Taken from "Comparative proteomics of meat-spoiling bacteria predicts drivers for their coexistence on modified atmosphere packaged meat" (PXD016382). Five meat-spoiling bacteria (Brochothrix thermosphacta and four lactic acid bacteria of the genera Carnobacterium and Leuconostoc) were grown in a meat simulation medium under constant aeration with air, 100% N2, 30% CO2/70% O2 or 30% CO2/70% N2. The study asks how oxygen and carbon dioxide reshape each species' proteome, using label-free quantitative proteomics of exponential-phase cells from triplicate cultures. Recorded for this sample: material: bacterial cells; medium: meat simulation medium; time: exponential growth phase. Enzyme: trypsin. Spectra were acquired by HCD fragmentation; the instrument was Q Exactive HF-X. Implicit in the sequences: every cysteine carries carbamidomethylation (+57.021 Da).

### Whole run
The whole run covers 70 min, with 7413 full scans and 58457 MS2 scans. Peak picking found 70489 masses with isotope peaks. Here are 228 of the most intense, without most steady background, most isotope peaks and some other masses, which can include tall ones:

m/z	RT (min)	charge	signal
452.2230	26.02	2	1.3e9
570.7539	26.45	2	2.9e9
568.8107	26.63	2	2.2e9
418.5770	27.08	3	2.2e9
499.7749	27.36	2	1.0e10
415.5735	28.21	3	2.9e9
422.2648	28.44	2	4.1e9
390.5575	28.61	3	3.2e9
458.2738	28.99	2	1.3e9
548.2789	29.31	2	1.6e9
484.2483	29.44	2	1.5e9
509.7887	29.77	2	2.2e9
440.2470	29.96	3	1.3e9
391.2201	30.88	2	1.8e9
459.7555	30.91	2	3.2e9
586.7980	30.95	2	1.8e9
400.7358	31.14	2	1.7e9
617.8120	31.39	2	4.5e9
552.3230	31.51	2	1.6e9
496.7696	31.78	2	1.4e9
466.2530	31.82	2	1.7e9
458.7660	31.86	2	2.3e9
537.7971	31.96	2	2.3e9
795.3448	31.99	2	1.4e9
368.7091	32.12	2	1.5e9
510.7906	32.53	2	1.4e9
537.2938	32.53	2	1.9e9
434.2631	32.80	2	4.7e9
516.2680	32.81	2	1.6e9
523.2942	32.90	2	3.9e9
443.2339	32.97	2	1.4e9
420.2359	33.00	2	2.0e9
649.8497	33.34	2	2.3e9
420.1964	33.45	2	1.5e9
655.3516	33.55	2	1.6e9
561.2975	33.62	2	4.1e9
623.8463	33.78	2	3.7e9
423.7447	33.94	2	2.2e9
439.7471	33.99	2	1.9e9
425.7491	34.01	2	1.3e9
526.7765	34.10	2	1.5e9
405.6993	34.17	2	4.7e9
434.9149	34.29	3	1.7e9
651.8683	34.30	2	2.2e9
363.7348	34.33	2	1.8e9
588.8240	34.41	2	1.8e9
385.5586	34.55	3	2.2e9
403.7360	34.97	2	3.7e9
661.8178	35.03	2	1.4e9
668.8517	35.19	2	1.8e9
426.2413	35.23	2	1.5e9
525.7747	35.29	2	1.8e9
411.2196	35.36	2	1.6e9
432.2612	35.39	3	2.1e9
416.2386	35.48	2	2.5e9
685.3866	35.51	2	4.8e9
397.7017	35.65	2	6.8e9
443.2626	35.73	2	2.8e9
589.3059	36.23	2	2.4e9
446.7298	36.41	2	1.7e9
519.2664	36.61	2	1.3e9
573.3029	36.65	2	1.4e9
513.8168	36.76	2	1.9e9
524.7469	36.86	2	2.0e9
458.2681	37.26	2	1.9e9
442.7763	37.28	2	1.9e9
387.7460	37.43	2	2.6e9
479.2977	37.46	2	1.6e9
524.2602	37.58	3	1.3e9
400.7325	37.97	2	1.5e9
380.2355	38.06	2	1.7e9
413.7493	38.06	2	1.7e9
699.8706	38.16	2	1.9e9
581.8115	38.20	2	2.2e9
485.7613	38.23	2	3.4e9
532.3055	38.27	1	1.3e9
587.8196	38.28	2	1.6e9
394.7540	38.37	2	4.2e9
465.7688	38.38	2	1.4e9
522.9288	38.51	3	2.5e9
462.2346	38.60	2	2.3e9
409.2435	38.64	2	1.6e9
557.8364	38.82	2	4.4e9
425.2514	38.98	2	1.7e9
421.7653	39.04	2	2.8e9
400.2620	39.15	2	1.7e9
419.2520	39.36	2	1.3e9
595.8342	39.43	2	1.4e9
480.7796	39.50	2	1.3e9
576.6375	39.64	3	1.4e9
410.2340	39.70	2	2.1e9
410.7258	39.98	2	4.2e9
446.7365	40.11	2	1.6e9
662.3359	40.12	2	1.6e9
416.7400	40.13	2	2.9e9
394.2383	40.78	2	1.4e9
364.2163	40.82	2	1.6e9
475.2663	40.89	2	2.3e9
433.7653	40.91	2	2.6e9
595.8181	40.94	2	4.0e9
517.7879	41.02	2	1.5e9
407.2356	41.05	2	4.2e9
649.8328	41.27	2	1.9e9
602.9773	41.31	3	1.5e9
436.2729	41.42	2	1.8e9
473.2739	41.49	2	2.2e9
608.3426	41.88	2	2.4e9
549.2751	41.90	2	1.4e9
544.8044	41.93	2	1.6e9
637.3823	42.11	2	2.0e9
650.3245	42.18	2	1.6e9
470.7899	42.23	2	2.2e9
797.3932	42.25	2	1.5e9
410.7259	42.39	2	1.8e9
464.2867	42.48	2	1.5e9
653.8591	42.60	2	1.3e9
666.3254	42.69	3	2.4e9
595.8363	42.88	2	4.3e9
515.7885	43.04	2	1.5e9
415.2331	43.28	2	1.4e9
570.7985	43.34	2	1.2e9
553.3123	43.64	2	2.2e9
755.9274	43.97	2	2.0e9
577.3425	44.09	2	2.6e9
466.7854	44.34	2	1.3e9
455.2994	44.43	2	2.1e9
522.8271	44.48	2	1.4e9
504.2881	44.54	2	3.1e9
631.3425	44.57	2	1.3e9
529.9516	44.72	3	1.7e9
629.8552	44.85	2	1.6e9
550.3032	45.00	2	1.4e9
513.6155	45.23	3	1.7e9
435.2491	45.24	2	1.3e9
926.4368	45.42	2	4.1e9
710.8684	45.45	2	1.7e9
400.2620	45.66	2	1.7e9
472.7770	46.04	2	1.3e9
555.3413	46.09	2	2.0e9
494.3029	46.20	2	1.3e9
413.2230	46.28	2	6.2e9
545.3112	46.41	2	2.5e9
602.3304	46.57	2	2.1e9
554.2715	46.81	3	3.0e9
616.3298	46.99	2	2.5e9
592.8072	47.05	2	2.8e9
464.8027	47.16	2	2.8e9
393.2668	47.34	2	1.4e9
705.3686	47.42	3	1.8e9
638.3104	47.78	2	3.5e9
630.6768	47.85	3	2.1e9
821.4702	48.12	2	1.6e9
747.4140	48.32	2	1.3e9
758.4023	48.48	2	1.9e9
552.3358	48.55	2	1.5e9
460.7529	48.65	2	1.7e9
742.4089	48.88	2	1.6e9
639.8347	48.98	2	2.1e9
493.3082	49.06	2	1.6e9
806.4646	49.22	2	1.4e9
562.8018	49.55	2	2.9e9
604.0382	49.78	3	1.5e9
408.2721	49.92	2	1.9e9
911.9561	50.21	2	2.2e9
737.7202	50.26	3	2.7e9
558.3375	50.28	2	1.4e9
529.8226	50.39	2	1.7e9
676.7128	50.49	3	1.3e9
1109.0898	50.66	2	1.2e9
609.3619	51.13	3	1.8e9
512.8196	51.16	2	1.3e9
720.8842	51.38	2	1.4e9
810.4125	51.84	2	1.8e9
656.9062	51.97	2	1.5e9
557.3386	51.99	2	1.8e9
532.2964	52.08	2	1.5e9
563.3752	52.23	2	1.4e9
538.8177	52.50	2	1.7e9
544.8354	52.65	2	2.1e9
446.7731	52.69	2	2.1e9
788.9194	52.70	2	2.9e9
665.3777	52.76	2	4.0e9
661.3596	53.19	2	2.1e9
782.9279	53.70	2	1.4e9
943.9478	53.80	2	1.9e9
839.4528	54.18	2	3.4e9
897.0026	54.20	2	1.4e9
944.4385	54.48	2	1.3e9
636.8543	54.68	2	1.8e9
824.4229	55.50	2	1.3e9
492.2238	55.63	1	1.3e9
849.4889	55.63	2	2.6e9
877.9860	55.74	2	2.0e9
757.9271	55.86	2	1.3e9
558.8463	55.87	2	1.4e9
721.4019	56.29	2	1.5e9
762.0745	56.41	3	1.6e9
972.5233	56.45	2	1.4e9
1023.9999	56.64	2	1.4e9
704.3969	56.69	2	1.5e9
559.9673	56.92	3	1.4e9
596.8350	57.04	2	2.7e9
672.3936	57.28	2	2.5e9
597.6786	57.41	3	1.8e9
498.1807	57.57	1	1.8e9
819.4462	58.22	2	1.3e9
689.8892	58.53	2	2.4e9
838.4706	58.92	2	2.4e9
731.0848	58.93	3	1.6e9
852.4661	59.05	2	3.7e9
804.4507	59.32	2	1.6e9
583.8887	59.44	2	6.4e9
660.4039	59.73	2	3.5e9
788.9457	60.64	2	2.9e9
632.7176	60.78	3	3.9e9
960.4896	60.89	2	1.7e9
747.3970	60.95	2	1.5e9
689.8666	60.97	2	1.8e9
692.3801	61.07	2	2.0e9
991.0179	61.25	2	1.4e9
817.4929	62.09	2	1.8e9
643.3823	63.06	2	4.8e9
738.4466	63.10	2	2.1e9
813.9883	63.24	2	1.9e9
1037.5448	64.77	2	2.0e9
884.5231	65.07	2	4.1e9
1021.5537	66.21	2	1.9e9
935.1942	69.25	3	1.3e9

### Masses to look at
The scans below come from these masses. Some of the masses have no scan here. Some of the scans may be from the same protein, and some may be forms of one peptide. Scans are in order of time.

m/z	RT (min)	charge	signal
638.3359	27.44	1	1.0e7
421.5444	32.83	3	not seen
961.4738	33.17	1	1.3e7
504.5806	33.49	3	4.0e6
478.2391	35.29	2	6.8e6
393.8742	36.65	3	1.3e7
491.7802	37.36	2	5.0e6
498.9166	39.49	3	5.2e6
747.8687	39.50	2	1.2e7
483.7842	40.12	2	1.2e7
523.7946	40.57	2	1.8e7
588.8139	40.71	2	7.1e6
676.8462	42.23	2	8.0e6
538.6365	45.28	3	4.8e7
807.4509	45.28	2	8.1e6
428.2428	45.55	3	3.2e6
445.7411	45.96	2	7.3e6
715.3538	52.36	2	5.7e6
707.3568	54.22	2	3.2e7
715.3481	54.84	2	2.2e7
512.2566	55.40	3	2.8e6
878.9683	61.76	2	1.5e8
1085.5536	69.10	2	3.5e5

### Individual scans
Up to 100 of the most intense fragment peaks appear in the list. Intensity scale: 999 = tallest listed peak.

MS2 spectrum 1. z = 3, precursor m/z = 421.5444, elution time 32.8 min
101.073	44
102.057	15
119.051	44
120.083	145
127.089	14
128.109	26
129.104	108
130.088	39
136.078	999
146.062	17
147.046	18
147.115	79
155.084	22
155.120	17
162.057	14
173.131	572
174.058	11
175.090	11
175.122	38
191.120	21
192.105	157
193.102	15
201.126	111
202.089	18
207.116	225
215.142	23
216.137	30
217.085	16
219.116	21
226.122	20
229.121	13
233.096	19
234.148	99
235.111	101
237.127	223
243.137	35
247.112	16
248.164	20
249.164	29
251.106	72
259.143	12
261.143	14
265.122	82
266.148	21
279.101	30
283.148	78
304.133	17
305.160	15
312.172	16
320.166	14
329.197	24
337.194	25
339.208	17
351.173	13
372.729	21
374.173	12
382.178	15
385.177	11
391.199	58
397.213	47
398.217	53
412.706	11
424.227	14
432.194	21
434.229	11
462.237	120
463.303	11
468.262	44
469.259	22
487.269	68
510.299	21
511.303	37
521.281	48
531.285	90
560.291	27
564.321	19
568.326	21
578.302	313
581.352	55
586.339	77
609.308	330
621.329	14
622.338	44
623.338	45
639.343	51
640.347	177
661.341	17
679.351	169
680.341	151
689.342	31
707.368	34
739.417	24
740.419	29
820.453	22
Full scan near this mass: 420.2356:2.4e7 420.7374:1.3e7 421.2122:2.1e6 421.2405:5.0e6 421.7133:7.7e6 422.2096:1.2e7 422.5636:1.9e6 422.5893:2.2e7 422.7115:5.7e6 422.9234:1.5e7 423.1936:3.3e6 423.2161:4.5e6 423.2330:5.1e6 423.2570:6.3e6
Explained peaks: none made
Rank 1: unidentified

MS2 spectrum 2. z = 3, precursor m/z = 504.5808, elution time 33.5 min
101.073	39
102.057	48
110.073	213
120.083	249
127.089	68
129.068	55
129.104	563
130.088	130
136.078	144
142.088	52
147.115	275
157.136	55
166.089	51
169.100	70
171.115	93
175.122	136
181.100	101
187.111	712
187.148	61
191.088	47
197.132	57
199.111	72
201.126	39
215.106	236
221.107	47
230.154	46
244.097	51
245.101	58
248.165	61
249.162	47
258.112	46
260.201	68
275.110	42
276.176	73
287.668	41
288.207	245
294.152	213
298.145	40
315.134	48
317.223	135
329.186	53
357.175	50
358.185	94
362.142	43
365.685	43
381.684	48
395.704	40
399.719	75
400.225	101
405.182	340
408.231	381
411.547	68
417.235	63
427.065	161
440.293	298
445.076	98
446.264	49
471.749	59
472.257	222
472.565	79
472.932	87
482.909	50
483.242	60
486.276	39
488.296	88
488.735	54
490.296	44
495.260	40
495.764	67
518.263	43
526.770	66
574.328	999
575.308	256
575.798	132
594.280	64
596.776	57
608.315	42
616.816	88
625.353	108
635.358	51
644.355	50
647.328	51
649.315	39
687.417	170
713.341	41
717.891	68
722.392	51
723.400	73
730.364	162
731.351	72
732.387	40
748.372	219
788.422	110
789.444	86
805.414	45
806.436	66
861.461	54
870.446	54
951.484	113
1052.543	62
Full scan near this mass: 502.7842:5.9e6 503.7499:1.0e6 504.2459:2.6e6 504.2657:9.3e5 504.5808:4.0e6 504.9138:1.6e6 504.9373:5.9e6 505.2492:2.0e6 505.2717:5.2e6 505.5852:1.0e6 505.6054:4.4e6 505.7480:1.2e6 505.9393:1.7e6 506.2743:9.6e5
Explained peaks:
- y1, 147.115
- y2, 260.201
- y5, 625.353
- y6, 788.422
- y7, 951.484
- y8++, 526.770
- b2, 215.106
- b3, 362.142
- y1-H2O, 129.104
- y1-NH3, 130.088
- b3-CH4SO, 298.145
- a2, 187.111
- precursor-CH4SO+++, 482.909
- immonium H, 110.073
- immonium Y, 136.078
- precursor-CH4SO+++ iso1, 483.242
Rank 1: DVM(ox)PTYYHNNLK selected as M+1
Probability: 90%
Protein: Uncharacterized protein (CNY62_02905, A0A291BW23)

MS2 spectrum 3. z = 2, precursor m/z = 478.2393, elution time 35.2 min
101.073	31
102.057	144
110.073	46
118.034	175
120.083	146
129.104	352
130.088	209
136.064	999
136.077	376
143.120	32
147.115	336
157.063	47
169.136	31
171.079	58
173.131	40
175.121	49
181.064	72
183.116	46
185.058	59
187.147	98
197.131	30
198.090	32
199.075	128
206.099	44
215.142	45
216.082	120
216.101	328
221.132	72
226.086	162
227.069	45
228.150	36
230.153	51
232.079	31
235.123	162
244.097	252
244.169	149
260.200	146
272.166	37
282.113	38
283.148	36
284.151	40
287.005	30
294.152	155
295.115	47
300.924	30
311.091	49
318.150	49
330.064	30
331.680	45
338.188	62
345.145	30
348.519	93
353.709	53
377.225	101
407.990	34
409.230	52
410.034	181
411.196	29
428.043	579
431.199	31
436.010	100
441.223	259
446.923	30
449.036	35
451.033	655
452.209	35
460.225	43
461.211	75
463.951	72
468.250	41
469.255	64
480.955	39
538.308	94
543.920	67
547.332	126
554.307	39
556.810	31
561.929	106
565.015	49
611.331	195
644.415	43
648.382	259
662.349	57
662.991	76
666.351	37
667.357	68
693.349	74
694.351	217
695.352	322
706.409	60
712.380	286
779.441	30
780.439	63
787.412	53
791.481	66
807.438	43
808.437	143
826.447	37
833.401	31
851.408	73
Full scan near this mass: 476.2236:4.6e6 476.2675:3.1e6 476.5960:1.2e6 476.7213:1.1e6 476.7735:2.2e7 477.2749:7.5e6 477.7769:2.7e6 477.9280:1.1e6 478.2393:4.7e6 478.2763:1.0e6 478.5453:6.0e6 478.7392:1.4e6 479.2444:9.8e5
Explained peaks:
- y1, 147.115
- y2, 294.152
- y3, 441.223
- y4, 554.307
- y5, 611.331
- y6, 712.380
- b2, 244.097
- b3, 345.145
- y1-H2O, 129.104
- y1-NH3, 130.088
- y2-CH4SO, 230.153
- y3-CH4SO, 377.225
- y5-CH4SO, 547.332
- y6-CH4SO, 648.382
- y6-NH3, 695.352
- b2-H2O, 226.086
- b2-NH3, 227.069
- a2, 216.101
- internal TGI, 272.166
- immonium E, 102.057
- immonium F, 120.083
Rank 1: NETGIFM(ox)K
Probability: 99%
Protein: Uncharacterized protein (CNY62_02905, A0A291BW23)

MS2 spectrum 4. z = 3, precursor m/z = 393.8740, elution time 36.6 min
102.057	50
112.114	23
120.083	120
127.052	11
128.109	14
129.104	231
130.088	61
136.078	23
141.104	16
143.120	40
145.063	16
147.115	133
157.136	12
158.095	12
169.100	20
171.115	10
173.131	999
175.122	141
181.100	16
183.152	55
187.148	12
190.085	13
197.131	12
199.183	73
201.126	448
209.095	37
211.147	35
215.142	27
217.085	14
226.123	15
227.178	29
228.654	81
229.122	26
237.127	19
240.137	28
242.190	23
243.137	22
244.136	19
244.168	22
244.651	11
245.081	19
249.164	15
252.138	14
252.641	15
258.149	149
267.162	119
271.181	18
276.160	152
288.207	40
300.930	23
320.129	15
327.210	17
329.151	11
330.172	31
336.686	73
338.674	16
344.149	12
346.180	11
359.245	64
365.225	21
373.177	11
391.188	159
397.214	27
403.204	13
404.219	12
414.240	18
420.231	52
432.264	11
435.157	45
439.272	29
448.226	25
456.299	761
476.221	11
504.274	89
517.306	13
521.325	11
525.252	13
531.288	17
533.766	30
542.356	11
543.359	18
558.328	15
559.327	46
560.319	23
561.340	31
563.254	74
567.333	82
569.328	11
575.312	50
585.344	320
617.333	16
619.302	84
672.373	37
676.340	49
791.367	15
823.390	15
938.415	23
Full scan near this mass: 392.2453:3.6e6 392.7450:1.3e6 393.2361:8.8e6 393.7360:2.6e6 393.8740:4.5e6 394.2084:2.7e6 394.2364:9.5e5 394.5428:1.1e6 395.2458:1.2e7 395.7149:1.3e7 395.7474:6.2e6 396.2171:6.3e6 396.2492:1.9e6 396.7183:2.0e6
Explained peaks:
- y1, 147.115
- y2, 276.160
- y3, 391.188
- y4, 504.274
- y4++, 252.641
- y5, 619.302
- y7, 823.390
- y8, 938.415
- y9++, 533.766
- b2, 242.190
- b4, 414.240
- b6, 676.340
- b6++, 338.674
- y1-H2O, 129.104
- y1-NH3, 130.088
- y2-H2O, 258.149
- y3-H2O, 373.177
- y9-NH3++, 525.252
- b4-NH3, 397.214
- immonium E, 102.057
- immonium F, 120.083
Rank 1: IKN(deam)GFDIDEK
Probability: 98%
Protein: Uncharacterized protein (CNY62_02905, A0A291BW23)

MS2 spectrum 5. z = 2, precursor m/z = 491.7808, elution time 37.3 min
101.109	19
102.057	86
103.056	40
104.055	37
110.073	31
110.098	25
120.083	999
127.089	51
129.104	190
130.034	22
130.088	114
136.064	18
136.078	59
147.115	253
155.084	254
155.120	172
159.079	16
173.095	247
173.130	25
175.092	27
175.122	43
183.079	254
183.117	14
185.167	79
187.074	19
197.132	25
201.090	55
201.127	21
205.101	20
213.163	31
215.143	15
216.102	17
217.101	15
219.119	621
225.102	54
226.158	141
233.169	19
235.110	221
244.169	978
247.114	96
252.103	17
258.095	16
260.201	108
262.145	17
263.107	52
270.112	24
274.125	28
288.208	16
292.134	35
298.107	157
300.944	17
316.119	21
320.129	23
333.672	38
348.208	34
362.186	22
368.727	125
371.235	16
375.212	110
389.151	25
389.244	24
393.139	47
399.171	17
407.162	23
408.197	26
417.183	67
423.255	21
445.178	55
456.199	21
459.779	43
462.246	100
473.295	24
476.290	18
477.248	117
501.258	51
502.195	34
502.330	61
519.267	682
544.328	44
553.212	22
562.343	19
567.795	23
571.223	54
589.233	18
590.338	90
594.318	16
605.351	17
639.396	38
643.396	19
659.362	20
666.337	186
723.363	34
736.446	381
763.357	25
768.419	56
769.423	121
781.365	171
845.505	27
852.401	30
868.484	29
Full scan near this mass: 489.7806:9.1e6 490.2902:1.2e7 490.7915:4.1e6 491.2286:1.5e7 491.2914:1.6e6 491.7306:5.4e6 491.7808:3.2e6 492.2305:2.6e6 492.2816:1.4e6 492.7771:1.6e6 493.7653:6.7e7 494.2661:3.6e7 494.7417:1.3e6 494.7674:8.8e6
Explained peaks:
- y1, 147.115
- y2, 260.201
- y3, 389.244
- y4, 502.330
- y5, 639.396
- y6, 736.446
- y6++, 368.727
- b2, 247.114
- b5, 594.318
- b6, 723.363
- b6++, 362.186
- y1-H2O, 129.104
- y1-NH3, 130.088
- y3-H2O, 371.235
- b2-CH4SO, 183.117
- b6-CH4SO, 659.362
- a2, 219.119
- precursor-CH4SO++, 459.779
- internal PHI, 348.208
- internal PHIEI, 590.338
- immonium K, 101.109
- immonium E, 102.057
- immonium M, 104.055
- immonium H, 110.073
Rank 1: M(ox)VPHIEIK
Probability: 99%
Protein: Uncharacterized protein (CNY62_02905, A0A291BW23)

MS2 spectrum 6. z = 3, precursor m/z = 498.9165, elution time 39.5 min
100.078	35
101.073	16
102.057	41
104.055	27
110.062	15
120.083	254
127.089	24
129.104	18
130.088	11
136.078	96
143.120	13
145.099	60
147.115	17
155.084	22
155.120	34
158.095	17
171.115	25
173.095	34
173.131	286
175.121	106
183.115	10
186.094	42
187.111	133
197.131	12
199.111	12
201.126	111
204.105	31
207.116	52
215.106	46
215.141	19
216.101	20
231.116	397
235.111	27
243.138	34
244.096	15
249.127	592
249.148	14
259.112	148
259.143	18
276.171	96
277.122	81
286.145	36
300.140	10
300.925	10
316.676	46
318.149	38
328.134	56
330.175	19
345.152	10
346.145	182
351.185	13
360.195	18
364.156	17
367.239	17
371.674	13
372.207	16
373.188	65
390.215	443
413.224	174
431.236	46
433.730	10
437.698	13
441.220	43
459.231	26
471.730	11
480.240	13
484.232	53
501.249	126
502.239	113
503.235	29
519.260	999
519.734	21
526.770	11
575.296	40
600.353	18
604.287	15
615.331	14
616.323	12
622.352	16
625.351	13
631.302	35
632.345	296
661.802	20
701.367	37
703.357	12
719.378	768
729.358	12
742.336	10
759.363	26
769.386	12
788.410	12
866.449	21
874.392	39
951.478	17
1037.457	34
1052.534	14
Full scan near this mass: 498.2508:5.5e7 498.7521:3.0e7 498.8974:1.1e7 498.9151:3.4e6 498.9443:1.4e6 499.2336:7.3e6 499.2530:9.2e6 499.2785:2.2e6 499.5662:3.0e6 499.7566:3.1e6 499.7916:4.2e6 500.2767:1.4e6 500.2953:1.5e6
Explained peaks:
- y1, 147.115
- y5, 625.351
- y6, 788.410
- y7, 951.478
- y8, 1052.534
- y8++, 526.770
- y9++, 575.296
- b2, 215.106
- b3, 346.145
- y1-H2O, 129.104
- y1-NH3, 130.088
- b3-H2O, 328.134
- a2, 187.111
- a3, 318.149
- immonium M, 104.055
- immonium Y, 136.078
Rank 1: DVMPTYYHNNLK
Probability: 90%
Protein: Uncharacterized protein (CNY62_02905, A0A291BW23)
Apparently also in the isolation window: EFSLENTR [z=2] - y1 175.121, y2 276.171, b2 277.122, b3 364.156, y3 390.215, y4 519.260, y5 632.345, y6 719.378, y7 866.449

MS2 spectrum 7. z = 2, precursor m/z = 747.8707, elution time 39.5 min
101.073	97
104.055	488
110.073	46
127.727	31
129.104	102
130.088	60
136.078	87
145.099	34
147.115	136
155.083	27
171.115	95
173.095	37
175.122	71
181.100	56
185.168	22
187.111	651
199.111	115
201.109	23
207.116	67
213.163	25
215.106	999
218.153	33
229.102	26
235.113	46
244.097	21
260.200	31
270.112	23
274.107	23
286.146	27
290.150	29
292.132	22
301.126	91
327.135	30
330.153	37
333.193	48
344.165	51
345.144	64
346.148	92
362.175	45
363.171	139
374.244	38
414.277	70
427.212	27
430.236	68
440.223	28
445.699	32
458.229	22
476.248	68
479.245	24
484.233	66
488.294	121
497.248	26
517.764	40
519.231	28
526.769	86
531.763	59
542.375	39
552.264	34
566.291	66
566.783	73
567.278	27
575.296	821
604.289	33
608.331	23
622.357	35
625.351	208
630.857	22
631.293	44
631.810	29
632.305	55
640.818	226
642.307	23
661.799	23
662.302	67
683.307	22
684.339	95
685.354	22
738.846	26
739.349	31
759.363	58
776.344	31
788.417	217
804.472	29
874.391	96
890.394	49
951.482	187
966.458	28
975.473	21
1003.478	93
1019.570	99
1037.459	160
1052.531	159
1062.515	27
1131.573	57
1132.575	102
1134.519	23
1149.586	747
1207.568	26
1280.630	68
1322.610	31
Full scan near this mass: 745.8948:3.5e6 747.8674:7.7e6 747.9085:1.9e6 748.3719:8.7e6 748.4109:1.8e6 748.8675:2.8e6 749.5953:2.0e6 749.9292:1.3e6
The same neutral mass as scan 6, in a different charge state and at about the same time. The peaks in common include that scan's b3, y1, y5, y6, y7, y8, y8++ and y9++.
Explained peaks:
- y1, 147.115
- y2, 260.200
- y3, 374.244
- y4, 488.294
- y5, 625.351
- y6, 788.417
- y7, 951.482
- y7++, 476.248
- y8, 1052.531
- y8++, 526.769
- y9, 1149.586
- y9++, 575.296
- y10, 1280.630
- y10++, 640.818
- b2, 215.106
- b3, 346.148
- y1-H2O, 129.104
- y1-NH3, 130.088
- y8-H2O++, 517.764
- y9-H2O, 1131.573
- y9-H2O++, 566.291
- y9-NH3++, 566.783
- y10-H2O++, 631.810
- y10-NH3++, 632.305
- a2, 187.111
- precursor-NH3++, 739.349
- internal PT-CO, 171.115
- internal PT-H2O, 181.100
- internal PT, 199.111
- internal MP-CO, 201.109
- internal MP, 229.102
- internal MPT, 330.153
- internal PTY-H2O, 344.165
- internal PTY, 362.175
- internal HNNL, 479.245
- internal PTYYH, 662.302
- internal PTYYHN, 776.344
- immonium M, 104.055
- immonium H, 110.073
- immonium Y, 136.078
Rank 1: DVMPTYYHNNLK
Probability: 99%
Protein: Uncharacterized protein (CNY62_02905, A0A291BW23)
Apparently also in the isolation window: ATDGLYDQFGHDR [z=2] - b2 173.095, y1 175.122, y2 290.150, b4 345.144, y3 427.212, b5 458.229, y4 484.233, y6 759.363, y7 874.391, y8 1037.459, y10 1207.568

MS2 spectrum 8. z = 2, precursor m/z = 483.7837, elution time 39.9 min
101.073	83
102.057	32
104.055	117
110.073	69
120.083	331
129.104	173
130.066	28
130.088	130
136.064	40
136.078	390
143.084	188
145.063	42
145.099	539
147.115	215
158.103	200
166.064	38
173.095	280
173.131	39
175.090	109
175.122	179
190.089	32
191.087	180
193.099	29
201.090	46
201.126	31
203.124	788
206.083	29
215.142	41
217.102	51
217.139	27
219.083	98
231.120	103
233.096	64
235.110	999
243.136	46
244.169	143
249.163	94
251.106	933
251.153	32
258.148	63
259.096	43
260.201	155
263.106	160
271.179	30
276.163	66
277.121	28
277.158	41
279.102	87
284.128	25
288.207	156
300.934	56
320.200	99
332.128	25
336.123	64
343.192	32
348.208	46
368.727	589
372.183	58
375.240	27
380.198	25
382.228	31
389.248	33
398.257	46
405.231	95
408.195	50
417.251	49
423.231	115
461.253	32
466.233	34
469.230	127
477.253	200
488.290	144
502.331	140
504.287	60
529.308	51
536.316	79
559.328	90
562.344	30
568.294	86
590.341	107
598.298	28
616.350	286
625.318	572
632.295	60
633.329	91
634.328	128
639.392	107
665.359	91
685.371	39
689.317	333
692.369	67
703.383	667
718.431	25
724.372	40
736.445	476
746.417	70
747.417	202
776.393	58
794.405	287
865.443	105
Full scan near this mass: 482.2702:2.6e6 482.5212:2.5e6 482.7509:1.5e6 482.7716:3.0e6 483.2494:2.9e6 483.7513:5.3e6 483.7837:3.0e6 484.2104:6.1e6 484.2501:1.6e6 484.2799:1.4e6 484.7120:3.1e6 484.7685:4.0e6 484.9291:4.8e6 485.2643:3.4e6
Compared with scan 5, the neutral mass is about 15.99 Da lighter. Shared peaks include that scan's y1, y2, y3, y4, y5, y6 and y6++. Moved by the same mass: scan 5's b2 to 231.120.
Explained peaks:
- y1, 147.115
- y2, 260.201
- y3, 389.248
- y4, 502.331
- y5, 639.392
- y5++, 320.200
- y6, 736.445
- y6++, 368.727
- b2, 231.120
- y1-H2O, 129.104
- y1-NH3, 130.088
- y6-H2O, 718.431
- a2, 203.124
- internal PHI, 348.208
- internal HIE, 380.198
- internal PHIE, 477.253
- internal PHIEI, 590.341
- immonium E, 102.057
- immonium M, 104.055
- immonium H, 110.073
Rank 1: MVPHIEIK
Probability: 90%
Protein: Uncharacterized protein (CNY62_02905, A0A291BW23)
Apparently also in the isolation window: DFSGAAELR [z=2] - y1 175.122, b2 263.106, y2 288.207, y3 417.251, y4 488.290, y5 559.328, y6 616.350, y7 703.383

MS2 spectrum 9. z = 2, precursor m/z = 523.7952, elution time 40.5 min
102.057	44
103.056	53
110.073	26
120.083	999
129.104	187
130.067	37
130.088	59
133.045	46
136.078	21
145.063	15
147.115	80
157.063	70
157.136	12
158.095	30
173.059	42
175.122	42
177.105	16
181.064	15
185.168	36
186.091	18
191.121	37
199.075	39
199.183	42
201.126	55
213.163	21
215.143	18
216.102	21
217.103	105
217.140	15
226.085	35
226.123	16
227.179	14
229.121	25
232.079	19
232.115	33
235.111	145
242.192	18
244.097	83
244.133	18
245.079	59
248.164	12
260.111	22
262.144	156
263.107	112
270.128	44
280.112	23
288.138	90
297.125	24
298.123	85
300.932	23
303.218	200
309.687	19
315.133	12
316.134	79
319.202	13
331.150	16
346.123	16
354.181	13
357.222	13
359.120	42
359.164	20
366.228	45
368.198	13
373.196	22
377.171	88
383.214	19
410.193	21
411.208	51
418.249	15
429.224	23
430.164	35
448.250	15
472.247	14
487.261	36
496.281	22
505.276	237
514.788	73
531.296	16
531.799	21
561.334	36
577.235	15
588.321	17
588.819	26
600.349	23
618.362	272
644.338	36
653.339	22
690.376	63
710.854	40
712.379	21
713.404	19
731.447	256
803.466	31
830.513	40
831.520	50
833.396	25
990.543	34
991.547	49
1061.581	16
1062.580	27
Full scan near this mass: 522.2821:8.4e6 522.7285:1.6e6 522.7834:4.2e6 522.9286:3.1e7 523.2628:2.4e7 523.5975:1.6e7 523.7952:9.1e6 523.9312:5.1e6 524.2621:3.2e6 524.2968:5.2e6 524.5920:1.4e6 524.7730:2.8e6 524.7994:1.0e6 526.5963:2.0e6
Explained peaks:
- y1, 175.122
- y2, 303.218
- y3, 418.249
- y4, 505.276
- y5, 618.362
- y5++, 309.687
- y6, 731.447
- y6++, 366.228
- b2, 316.134
- b3, 429.224
- y1-NH3, 158.095
- y4-H2O, 487.261
- y4-H2O++, 244.133
- y5-H2O, 600.349
- y6-H2O++, 357.222
- b2-H2O, 298.123
- b3-H2O, 411.208
- a1, 102.057
- a2, 288.138
- precursor-H2O++, 514.788
Rank 1: EWLISDKR
Probability: 99%
Protein: Uncharacterized protein (CNY62_02905, A0A291BW23)
Apparently also in the isolation window: FDENACVIIKDDK [z=3] - y1 147.115, y2 262.144, b2 263.107, y3 377.171, b5 577.235, y7 830.513, y8 990.543, y9 1061.581

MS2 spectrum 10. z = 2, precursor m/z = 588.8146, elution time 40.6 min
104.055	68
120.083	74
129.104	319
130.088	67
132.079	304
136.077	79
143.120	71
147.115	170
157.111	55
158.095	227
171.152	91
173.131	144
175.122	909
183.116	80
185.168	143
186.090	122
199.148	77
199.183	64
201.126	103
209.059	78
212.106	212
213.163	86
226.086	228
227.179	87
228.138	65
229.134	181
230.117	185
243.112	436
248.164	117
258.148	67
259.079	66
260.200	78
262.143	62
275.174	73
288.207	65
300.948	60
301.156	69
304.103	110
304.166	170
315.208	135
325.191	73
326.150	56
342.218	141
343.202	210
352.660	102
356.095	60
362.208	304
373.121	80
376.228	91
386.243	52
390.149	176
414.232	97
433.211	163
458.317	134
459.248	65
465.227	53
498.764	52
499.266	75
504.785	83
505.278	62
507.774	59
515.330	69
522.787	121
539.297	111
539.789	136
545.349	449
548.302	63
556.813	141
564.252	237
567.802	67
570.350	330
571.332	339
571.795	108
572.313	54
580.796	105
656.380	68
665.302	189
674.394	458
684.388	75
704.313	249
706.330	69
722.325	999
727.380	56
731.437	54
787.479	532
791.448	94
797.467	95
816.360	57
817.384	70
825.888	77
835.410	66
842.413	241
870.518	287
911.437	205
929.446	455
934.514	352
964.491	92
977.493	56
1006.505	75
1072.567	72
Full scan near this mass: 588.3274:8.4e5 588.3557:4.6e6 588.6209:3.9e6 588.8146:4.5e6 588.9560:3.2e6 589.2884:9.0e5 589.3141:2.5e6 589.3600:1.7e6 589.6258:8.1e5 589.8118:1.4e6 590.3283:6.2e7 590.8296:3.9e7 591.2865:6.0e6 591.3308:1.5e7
Explained peaks:
- y1, 175.122
- y2, 288.207
- y4, 458.317
- y5, 545.349
- y6, 674.394
- y7, 787.479
- y8, 934.514
- b2, 243.112
- b3, 390.149
- y1-H2O, 157.111
- y1-NH3, 158.095
- y6-H2O, 656.380
- y8-CH4SO, 870.518
- y8-NH3++, 459.248
- y9-H2O++, 522.787
- b2-NH3, 226.086
- b3-CH4SO, 326.150
- b3-NH3, 373.121
- precursor-CH4SO++, 556.813
- internal SGL, 258.148
- immonium M, 104.055
Rank 1: NQM(ox)LESGLIR
Probability: 99%
Protein: Uncharacterized protein (CNY62_02905, A0A291BW23)
Apparently also in the isolation window: LNDRVEDSIGTMEER [z=3] - b2 228.138, y2 304.166, y3 433.211, y4 564.252, y5 665.302, y6 722.325, b6 727.380, y7 835.410, b7 842.413, b8 929.446

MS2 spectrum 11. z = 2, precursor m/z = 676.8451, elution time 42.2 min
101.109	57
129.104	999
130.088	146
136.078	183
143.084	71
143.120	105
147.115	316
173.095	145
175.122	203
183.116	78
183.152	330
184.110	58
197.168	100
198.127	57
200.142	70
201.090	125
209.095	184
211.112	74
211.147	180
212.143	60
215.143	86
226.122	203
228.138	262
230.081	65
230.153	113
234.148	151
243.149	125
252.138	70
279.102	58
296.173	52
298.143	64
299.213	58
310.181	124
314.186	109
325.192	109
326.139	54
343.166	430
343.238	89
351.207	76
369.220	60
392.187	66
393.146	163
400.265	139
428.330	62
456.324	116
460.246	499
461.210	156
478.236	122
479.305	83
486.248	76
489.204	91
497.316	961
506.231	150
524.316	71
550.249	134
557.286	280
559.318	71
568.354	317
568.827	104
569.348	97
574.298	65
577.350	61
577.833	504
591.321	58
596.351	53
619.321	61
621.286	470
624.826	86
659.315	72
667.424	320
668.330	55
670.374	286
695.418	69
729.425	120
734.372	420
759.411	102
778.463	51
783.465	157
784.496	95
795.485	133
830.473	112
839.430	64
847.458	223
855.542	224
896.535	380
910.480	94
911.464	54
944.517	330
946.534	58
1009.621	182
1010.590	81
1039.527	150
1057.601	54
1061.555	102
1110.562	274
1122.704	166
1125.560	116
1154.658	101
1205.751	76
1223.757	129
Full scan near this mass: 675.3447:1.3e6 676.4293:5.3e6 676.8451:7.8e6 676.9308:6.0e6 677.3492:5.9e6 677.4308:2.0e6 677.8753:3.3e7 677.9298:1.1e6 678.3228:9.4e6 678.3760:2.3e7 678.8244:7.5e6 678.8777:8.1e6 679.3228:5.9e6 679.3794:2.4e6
Explained peaks:
- y1, 175.122
- y4, 550.249
- y5, 621.286
- y6, 734.372
- y7, 847.458
- y9, 1125.560
- b2, 228.138
- b3, 343.166
- b4, 506.231
- b5, 619.321
- y4-CH4SO, 486.248
- y5-CH4SO, 557.286
- y6-CH4SO, 670.374
- y9-CH4SO, 1061.555
- b2-NH3, 211.112
- b3-NH3, 326.139
- b4-NH3, 489.204
- a2, 200.142
- a4, 478.236
- a5, 591.321
- precursor-NH3++, 668.330
- immonium Y, 136.078
Rank 1: LNDYLIANNM(ox)R
Probability: 99%
Protein: Uncharacterized protein (CNY62_02905, A0A291BW23)
Apparently also in the isolation window: KTLLTQVAPPGVK [z=2] - y1 147.115, b2 230.153, b3 343.238, b4 456.324, y5 497.316, y6 568.354, y7 667.424, y8 795.485, b8 855.542, y9 896.535, y10 1009.621, y11 1122.704, b12 1205.751, y12 1223.757

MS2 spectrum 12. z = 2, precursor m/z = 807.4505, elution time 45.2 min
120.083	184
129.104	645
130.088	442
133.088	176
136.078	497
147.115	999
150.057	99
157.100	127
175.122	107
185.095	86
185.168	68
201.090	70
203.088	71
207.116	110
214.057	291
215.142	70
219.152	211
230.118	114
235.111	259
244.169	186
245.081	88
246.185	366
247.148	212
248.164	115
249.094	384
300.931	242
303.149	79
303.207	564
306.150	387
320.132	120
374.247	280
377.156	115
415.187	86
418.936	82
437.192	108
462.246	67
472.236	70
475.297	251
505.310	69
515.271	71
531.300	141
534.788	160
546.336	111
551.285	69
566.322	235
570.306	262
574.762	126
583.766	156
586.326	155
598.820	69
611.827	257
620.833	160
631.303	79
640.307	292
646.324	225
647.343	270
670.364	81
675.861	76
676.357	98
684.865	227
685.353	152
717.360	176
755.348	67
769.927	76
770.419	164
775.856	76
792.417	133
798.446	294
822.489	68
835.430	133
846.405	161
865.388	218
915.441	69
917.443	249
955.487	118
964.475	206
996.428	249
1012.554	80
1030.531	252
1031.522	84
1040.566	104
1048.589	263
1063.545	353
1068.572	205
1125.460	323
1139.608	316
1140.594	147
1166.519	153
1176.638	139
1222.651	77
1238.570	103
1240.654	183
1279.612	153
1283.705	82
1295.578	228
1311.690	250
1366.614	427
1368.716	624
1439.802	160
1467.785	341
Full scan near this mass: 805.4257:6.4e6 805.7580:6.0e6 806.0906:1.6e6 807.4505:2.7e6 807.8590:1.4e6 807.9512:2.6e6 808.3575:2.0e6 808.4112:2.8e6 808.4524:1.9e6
Explained peaks:
- y1, 147.115
- y2, 246.185
- y3, 303.207
- y4, 374.247
- y5, 475.297
- y6, 546.336
- y8, 822.489
- y10, 1048.589
- b2, 247.148
- b4, 566.322
- b6, 792.417
- b7, 955.487
- b8, 1068.572
- b8++, 534.788
- b9, 1139.608
- b9++, 570.306
- b10, 1240.654
- b10++, 620.833
- b11, 1311.690
- b12, 1368.716
- b12++, 684.865
- b13, 1467.785
- y1-H2O, 129.104
- y1-NH3, 130.088
- y12-NH3++, 675.861
- b10-H2O, 1222.651
- b10-H2O++, 611.827
- b11-H2O++, 647.343
- a2, 219.152
- a8, 1040.566
- a11, 1283.705
- precursor-H2O++, 798.446
- internal GV, 157.100
- internal TAG, 230.118
- immonium F, 120.083
- immonium Y, 136.078
- y12-NH3++ iso1, 676.357
Rank 1: FVYRPEYLATAGVK
Probability: 99%
Protein: Uncharacterized protein (CNY62_02905, A0A291BW23)
Apparently also in the isolation window: TM(ox)AGLEMTEEMAER [z=2] - y1 175.122, b2 249.094, b3 320.132, b4 377.156, y7 865.388, y8 996.428, y11 1295.578, y12 1366.614

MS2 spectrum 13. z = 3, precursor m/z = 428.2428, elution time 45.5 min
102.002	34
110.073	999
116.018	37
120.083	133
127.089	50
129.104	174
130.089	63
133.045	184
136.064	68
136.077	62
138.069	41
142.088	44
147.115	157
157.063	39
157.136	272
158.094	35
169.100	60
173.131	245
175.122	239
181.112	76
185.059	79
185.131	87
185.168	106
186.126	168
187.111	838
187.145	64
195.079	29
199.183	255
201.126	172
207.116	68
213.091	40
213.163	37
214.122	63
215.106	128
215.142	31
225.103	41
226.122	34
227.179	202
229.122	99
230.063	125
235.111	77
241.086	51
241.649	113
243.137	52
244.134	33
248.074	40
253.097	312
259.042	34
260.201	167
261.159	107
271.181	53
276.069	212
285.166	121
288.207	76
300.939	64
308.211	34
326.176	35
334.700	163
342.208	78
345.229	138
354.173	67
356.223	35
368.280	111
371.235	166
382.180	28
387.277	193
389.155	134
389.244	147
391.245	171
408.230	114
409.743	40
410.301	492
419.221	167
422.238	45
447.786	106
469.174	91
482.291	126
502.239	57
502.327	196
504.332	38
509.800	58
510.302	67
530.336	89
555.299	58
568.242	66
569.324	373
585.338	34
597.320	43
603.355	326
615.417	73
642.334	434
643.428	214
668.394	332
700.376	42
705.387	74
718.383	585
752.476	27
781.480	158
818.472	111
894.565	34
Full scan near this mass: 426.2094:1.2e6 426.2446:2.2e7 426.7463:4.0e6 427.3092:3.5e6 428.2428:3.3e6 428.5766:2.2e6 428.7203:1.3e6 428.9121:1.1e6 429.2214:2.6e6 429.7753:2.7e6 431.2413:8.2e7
Explained peaks:
- y1, 175.122
- y2, 288.207
- y3, 345.229
- y4, 482.291
- y4++, 241.649
- y5, 569.324
- y5++, 285.166
- y6, 668.394
- y6++, 334.700
- y7, 781.480
- y7++, 391.245
- y8, 894.565
- y8++, 447.786
- y9++, 504.332
- b2, 276.069
- b3, 389.155
- b4, 502.239
- y1-NH3, 158.094
- y2-NH3, 271.181
- b5-H2O, 597.320
- a1, 133.045
- a2, 248.074
- precursor-H2O+++, 422.238
- internal DLL, 342.208
- immonium H, 110.073
Rank 1: CDLLIVSHGIR
Probability: 99%
Protein: Uncharacterized protein (CNY62_02905, A0A291BW23)

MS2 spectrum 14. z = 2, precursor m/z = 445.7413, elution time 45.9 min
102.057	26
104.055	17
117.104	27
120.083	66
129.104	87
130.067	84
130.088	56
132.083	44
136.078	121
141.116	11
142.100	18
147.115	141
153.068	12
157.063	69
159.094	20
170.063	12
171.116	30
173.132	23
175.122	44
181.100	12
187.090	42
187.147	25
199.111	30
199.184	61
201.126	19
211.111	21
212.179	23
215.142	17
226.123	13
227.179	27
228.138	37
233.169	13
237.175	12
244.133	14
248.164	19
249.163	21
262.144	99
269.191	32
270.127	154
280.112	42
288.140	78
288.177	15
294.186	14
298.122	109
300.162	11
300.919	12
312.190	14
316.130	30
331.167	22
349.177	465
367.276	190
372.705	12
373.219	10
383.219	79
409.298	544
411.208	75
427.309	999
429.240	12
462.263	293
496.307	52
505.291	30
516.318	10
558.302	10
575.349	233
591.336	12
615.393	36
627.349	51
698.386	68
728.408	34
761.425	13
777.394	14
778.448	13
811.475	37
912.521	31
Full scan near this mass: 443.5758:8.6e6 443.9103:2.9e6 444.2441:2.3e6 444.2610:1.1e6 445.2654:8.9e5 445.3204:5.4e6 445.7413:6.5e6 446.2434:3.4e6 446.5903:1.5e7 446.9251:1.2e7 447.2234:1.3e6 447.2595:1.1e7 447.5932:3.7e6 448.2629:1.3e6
Relative to scan 9, the neutral mass is about 156.11 Da lighter. Shared peaks include that scan's b2. Shifted by that mass: that scan's y2 to 147.115 (y1 here), y3 to 262.144 (y2 here), y4 to 349.177 (y3 here), y5 to 462.263 (y4 here), y6 to 575.349 (y5 here).
Explained peaks:
- y1, 147.115
- y2, 262.144
- y3, 349.177
- y4, 462.263
- y5, 575.349
- y5++, 288.177
- y6, 761.425
- b2, 316.130
- y1-H2O, 129.104
- y1-NH3, 130.088
- y2-H2O, 244.133
- y3-H2O, 331.167
- y6-NH3++, 372.705
- b2-H2O, 298.122
- b3-H2O, 411.208
- a1, 102.057
- a2, 288.140
- internal LISD, 429.240
- immonium W, 159.094
Rank 1: EWLISDK
Probability: 99%
Protein: Uncharacterized protein (CNY62_02905, A0A291BW23)

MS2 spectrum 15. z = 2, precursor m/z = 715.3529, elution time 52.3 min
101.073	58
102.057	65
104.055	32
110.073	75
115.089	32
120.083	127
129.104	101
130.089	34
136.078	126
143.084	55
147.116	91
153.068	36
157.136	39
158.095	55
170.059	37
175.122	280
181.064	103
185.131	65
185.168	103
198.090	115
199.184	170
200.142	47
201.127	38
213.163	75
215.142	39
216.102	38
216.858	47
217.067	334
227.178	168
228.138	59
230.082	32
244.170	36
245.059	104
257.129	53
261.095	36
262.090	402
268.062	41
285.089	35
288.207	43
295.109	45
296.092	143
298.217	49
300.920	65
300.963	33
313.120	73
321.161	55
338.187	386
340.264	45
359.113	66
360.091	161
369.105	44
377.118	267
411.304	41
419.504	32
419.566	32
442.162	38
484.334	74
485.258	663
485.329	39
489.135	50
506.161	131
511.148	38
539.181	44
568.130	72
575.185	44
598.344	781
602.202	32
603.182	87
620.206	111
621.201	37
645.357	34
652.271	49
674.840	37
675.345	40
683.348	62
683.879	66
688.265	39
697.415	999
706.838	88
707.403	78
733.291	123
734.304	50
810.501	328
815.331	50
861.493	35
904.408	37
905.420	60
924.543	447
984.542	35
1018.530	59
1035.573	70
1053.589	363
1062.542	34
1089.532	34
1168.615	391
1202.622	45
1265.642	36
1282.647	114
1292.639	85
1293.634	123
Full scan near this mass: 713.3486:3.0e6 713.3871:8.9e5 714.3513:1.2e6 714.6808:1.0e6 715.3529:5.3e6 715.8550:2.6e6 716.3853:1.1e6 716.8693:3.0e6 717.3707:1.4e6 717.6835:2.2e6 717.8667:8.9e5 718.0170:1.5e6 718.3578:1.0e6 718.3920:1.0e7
Explained peaks:
- y1, 175.122
- y2, 338.187
- y3, 485.258
- y4, 598.344
- y5, 697.415
- y6, 810.501
- y7, 924.543
- y8, 1053.589
- y9, 1168.615
- b2, 262.090
- b3, 377.118
- b4, 506.161
- b5, 620.206
- b6, 733.291
- y1-NH3, 158.095
- y2-NH3, 321.161
- y8-H2O, 1035.573
- y10-NH3, 1265.642
- b2-CH4SO, 198.090
- b2-NH3, 245.059
- b3-CH4SO, 313.120
- b3-NH3, 360.091
- b4-CH4SO, 442.162
- b4-NH3, 489.135
- b5-H2O, 602.202
- b5-NH3, 603.182
- b7-NH3, 815.331
- precursor-CH4SO++, 683.348
- precursor-NH3++, 706.838
- internal IV-CO, 185.168
- internal NI-CO, 200.142
- internal IV, 213.163
- internal NI, 228.138
- internal ND, 230.082
- immonium E, 102.057
- immonium M, 104.055
- immonium F, 120.083
- immonium Y, 136.078
Rank 1: M(ox)NDENIVLFYR
Probability: 99%
Protein: Uncharacterized protein (CNY62_02905, A0A291BW23)

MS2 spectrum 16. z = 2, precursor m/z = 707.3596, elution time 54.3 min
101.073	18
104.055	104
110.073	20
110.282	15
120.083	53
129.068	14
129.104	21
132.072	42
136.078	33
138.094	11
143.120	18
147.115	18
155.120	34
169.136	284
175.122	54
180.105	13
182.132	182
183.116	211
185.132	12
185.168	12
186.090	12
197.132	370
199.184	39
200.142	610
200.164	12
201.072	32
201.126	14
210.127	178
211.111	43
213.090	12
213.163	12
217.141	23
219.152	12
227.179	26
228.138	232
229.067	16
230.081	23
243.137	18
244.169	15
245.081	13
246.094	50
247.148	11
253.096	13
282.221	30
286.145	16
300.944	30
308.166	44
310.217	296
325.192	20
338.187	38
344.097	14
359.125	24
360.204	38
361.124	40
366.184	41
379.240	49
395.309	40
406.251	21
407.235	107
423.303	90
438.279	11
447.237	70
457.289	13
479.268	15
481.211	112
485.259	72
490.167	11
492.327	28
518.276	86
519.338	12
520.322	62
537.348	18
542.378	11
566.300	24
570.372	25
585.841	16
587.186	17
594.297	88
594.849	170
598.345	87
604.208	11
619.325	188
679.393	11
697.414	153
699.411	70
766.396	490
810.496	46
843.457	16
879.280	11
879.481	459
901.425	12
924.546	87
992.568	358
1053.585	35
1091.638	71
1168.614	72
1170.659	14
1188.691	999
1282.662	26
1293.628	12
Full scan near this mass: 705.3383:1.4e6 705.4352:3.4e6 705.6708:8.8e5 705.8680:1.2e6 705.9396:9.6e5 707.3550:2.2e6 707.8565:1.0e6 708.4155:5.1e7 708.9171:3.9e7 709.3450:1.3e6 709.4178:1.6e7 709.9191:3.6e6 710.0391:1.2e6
Compared with scan 15, this peptide measures about 15.99 Da lighter. Recurring here: that scan's y2, y3, y4, y5, y6, y7, y8 and y9. Shifted by that mass: that scan's b3 to 361.124, b4 to 490.167, b5 to 604.208.
Explained peaks:
- y1, 175.122
- y2, 338.187
- y3, 485.259
- y4, 598.345
- y5, 697.414
- y6, 810.496
- y7, 924.546
- y8, 1053.585
- y9, 1168.614
- y10, 1282.662
- b2, 246.094
- b3, 361.124
- b4, 490.167
- b5, 604.208
- b2-NH3, 229.067
- b3-NH3, 344.097
- b5-NH3, 587.186
- immonium M, 104.055
- immonium F, 120.083
- immonium Y, 136.078
Rank 1: MNDENIVLFYR
Probability: 90%
Protein: Uncharacterized protein (CNY62_02905, A0A291BW23)

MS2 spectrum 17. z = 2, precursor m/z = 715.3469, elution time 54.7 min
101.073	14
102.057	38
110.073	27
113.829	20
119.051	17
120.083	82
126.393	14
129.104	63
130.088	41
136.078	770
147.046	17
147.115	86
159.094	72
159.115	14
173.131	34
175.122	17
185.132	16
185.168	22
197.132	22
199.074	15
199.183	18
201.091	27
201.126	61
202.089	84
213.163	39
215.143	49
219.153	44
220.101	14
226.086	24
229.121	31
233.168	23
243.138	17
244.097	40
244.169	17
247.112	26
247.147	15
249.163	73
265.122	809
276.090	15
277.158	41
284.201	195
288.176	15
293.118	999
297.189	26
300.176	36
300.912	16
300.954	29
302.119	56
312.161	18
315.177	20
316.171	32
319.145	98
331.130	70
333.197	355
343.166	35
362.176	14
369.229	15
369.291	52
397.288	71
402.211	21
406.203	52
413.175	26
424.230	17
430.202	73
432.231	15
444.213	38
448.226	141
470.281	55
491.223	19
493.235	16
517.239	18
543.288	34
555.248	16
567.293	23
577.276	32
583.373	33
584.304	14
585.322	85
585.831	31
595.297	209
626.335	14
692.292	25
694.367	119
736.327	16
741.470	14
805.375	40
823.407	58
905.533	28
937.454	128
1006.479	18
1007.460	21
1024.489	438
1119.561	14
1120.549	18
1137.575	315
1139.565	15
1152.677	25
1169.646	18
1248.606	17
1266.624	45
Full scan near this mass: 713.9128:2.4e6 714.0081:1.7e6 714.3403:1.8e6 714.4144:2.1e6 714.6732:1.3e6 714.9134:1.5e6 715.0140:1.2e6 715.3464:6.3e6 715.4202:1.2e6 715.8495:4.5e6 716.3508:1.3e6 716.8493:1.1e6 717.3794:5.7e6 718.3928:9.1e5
Explained peaks:
- y1, 147.115
- y2, 333.197
- y3, 448.226
- y4, 595.297
- y5, 694.367
- y6, 823.407
- y7, 937.454
- y8, 1024.489
- y9, 1137.575
- y10, 1266.624
- b2, 293.118
- b3, 406.203
- b4, 493.235
- b6, 736.327
- y1-H2O, 129.104
- y1-NH3, 130.088
- y2-NH3, 316.171
- y8-H2O, 1006.479
- y8-NH3, 1007.460
- y9-H2O, 1119.561
- y9-NH3, 1120.549
- y10-H2O, 1248.606
- a2, 265.122
- internal IS-CO, 173.131
- internal IS, 201.126
- internal EI-CO, 215.143
- internal VF-CO, 219.153
- internal NE-H2O, 226.086
- internal EV, 229.121
- internal EI, 243.138
- internal NE, 244.097
- internal VF, 247.147
- internal DW, 302.119
- internal SNE, 331.130
- internal NEV, 343.166
- internal VFD, 362.176
- internal SNEV, 430.202
- internal EISN, 444.213
- internal EVFD, 491.223
- immonium E, 102.057
- immonium F, 120.083
- immonium Y, 136.078
- immonium W, 159.094
Rank 1: YEISNEVFDWK
Probability: 99%
Protein: Uncharacterized protein (CNY62_02905, A0A291BW23)

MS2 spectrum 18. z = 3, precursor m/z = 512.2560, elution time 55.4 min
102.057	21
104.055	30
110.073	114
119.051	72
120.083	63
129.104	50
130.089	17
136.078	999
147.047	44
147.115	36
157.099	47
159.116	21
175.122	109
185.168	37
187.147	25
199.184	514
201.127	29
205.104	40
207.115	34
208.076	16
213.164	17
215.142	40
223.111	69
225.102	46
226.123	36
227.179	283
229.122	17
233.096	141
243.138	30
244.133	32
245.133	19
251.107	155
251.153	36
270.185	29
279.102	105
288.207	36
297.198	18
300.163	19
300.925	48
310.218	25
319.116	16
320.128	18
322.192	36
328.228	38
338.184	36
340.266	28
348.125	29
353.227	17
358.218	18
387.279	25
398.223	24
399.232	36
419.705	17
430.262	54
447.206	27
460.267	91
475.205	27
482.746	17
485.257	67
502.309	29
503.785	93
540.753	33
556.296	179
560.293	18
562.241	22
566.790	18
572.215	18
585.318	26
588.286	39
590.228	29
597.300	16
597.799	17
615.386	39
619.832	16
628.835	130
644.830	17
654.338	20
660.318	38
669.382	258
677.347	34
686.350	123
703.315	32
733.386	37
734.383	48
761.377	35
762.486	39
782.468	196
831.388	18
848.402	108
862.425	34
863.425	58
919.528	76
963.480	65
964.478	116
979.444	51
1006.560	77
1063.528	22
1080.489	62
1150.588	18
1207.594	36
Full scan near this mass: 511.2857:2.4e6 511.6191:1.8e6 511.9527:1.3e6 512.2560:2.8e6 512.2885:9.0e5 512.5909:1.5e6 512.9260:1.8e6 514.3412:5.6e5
Explained peaks:
- y1, 175.122
- y2, 322.192
- y3, 485.257
- y4, 556.296
- y5, 669.382
- y6, 782.468
- y7, 919.528
- y7++, 460.267
- y8, 1006.560
- y8++, 503.785
- y9++, 585.318
- y10++, 628.835
- y11++, 686.350
- b2, 279.102
- y10-H2O++, 619.832
- y11-H2O++, 677.347
- b3-H2O, 348.125
- a2, 251.107
- internal SH, 225.102
- internal HL, 251.153
- immonium H, 110.073
- immonium F, 120.083
- immonium Y, 136.078
Rank 1: YDSYSHLLAYFR
Probability: 99%
Protein: Uncharacterized protein (CNY62_02905, A0A291BW23)
Apparently also in the isolation window: ILLLTMSTFDNHK [z=3] - y1 147.115, b2 227.179, b3 340.266, y3 398.223, y5 660.318, y7 848.402, y8 979.444, y9 1080.489

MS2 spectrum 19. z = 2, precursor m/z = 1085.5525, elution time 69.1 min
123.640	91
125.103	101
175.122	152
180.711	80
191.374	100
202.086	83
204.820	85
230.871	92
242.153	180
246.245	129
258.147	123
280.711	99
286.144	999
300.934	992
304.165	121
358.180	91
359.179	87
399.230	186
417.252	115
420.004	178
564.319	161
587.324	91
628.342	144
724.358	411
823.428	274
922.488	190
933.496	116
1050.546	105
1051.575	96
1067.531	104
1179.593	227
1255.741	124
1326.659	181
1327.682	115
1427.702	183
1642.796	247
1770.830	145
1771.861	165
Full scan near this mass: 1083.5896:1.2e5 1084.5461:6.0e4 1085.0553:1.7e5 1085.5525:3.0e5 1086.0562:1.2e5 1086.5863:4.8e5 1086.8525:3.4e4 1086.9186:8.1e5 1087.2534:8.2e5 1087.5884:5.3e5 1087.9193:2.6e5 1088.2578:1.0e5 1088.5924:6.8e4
Explained peaks:
- y1, 175.122
- y2, 304.165
- y3, 417.252
- y4, 564.319
- y5, 724.358
- y6, 823.428
- y7, 922.488
- y8, 1050.546
- y9, 1179.593
- y10, 1326.659
- y11, 1427.702
- y13, 1642.796
- y14, 1770.830
- b3, 286.144
- b4, 399.230
- b6, 628.342
- a3, 258.147
- internal IQ, 242.153
- internal VVC, 359.179
Rank 1: DGIIQTNTFEQVVCFIER selected as M+1
Probability: 95%
Protein: Uncharacterized protein (CNY62_02905, A0A291BW23)

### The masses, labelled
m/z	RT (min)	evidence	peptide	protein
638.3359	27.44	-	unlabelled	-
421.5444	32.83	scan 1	unlabelled	-
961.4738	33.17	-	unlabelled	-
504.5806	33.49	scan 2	DVM(ox)PTYYHNNLK selected as M+1	Uncharacterized protein (A0A291BW23)
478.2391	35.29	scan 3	NETGIFM(ox)K	Uncharacterized protein (A0A291BW23)
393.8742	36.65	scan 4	IKN(deam)GFDIDEK	Uncharacterized protein (A0A291BW23)
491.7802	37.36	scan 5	M(ox)VPHIEIK	Uncharacterized protein (A0A291BW23)
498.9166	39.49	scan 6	DVMPTYYHNNLK	Uncharacterized protein (A0A291BW23)
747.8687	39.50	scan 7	DVMPTYYHNNLK	Uncharacterized protein (A0A291BW23)
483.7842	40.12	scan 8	MVPHIEIK	Uncharacterized protein (A0A291BW23)
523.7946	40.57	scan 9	EWLISDKR	Uncharacterized protein (A0A291BW23)
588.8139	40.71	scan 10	NQM(ox)LESGLIR	Uncharacterized protein (A0A291BW23)
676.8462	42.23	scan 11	LNDYLIANNM(ox)R	Uncharacterized protein (A0A291BW23)
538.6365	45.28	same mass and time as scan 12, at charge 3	FVYRPEYLATAGVK	Uncharacterized protein (A0A291BW23)
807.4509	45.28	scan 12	FVYRPEYLATAGVK	Uncharacterized protein (A0A291BW23)
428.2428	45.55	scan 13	CDLLIVSHGIR	Uncharacterized protein (A0A291BW23)
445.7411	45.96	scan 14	EWLISDK	Uncharacterized protein (A0A291BW23)
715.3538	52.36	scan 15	M(ox)NDENIVLFYR	Uncharacterized protein (A0A291BW23)
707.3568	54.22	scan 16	MNDENIVLFYR	Uncharacterized protein (A0A291BW23)
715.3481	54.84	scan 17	YEISNEVFDWK	Uncharacterized protein (A0A291BW23)
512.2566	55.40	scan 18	YDSYSHLLAYFR	Uncharacterized protein (A0A291BW23)
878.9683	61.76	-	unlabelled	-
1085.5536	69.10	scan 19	DGIIQTNTFEQVVCFIER selected as M+1	Uncharacterized protein (A0A291BW23)

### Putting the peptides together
- Scans 2, 3, 4, 5, 6, 7, 8, 9, 10, 11, 12, 13, 14, 15, 16, 17, 18 and 19: 14 peptides of Uncharacterized protein (CNY62_02905, A0A291BW23). These scans cover residues 688-705, 732-742, 752-762, 816-829, 837-871, 910-917, 924-933, 957-964, 984-994, 997-1004 and 1099-1108 of its 1141 residues.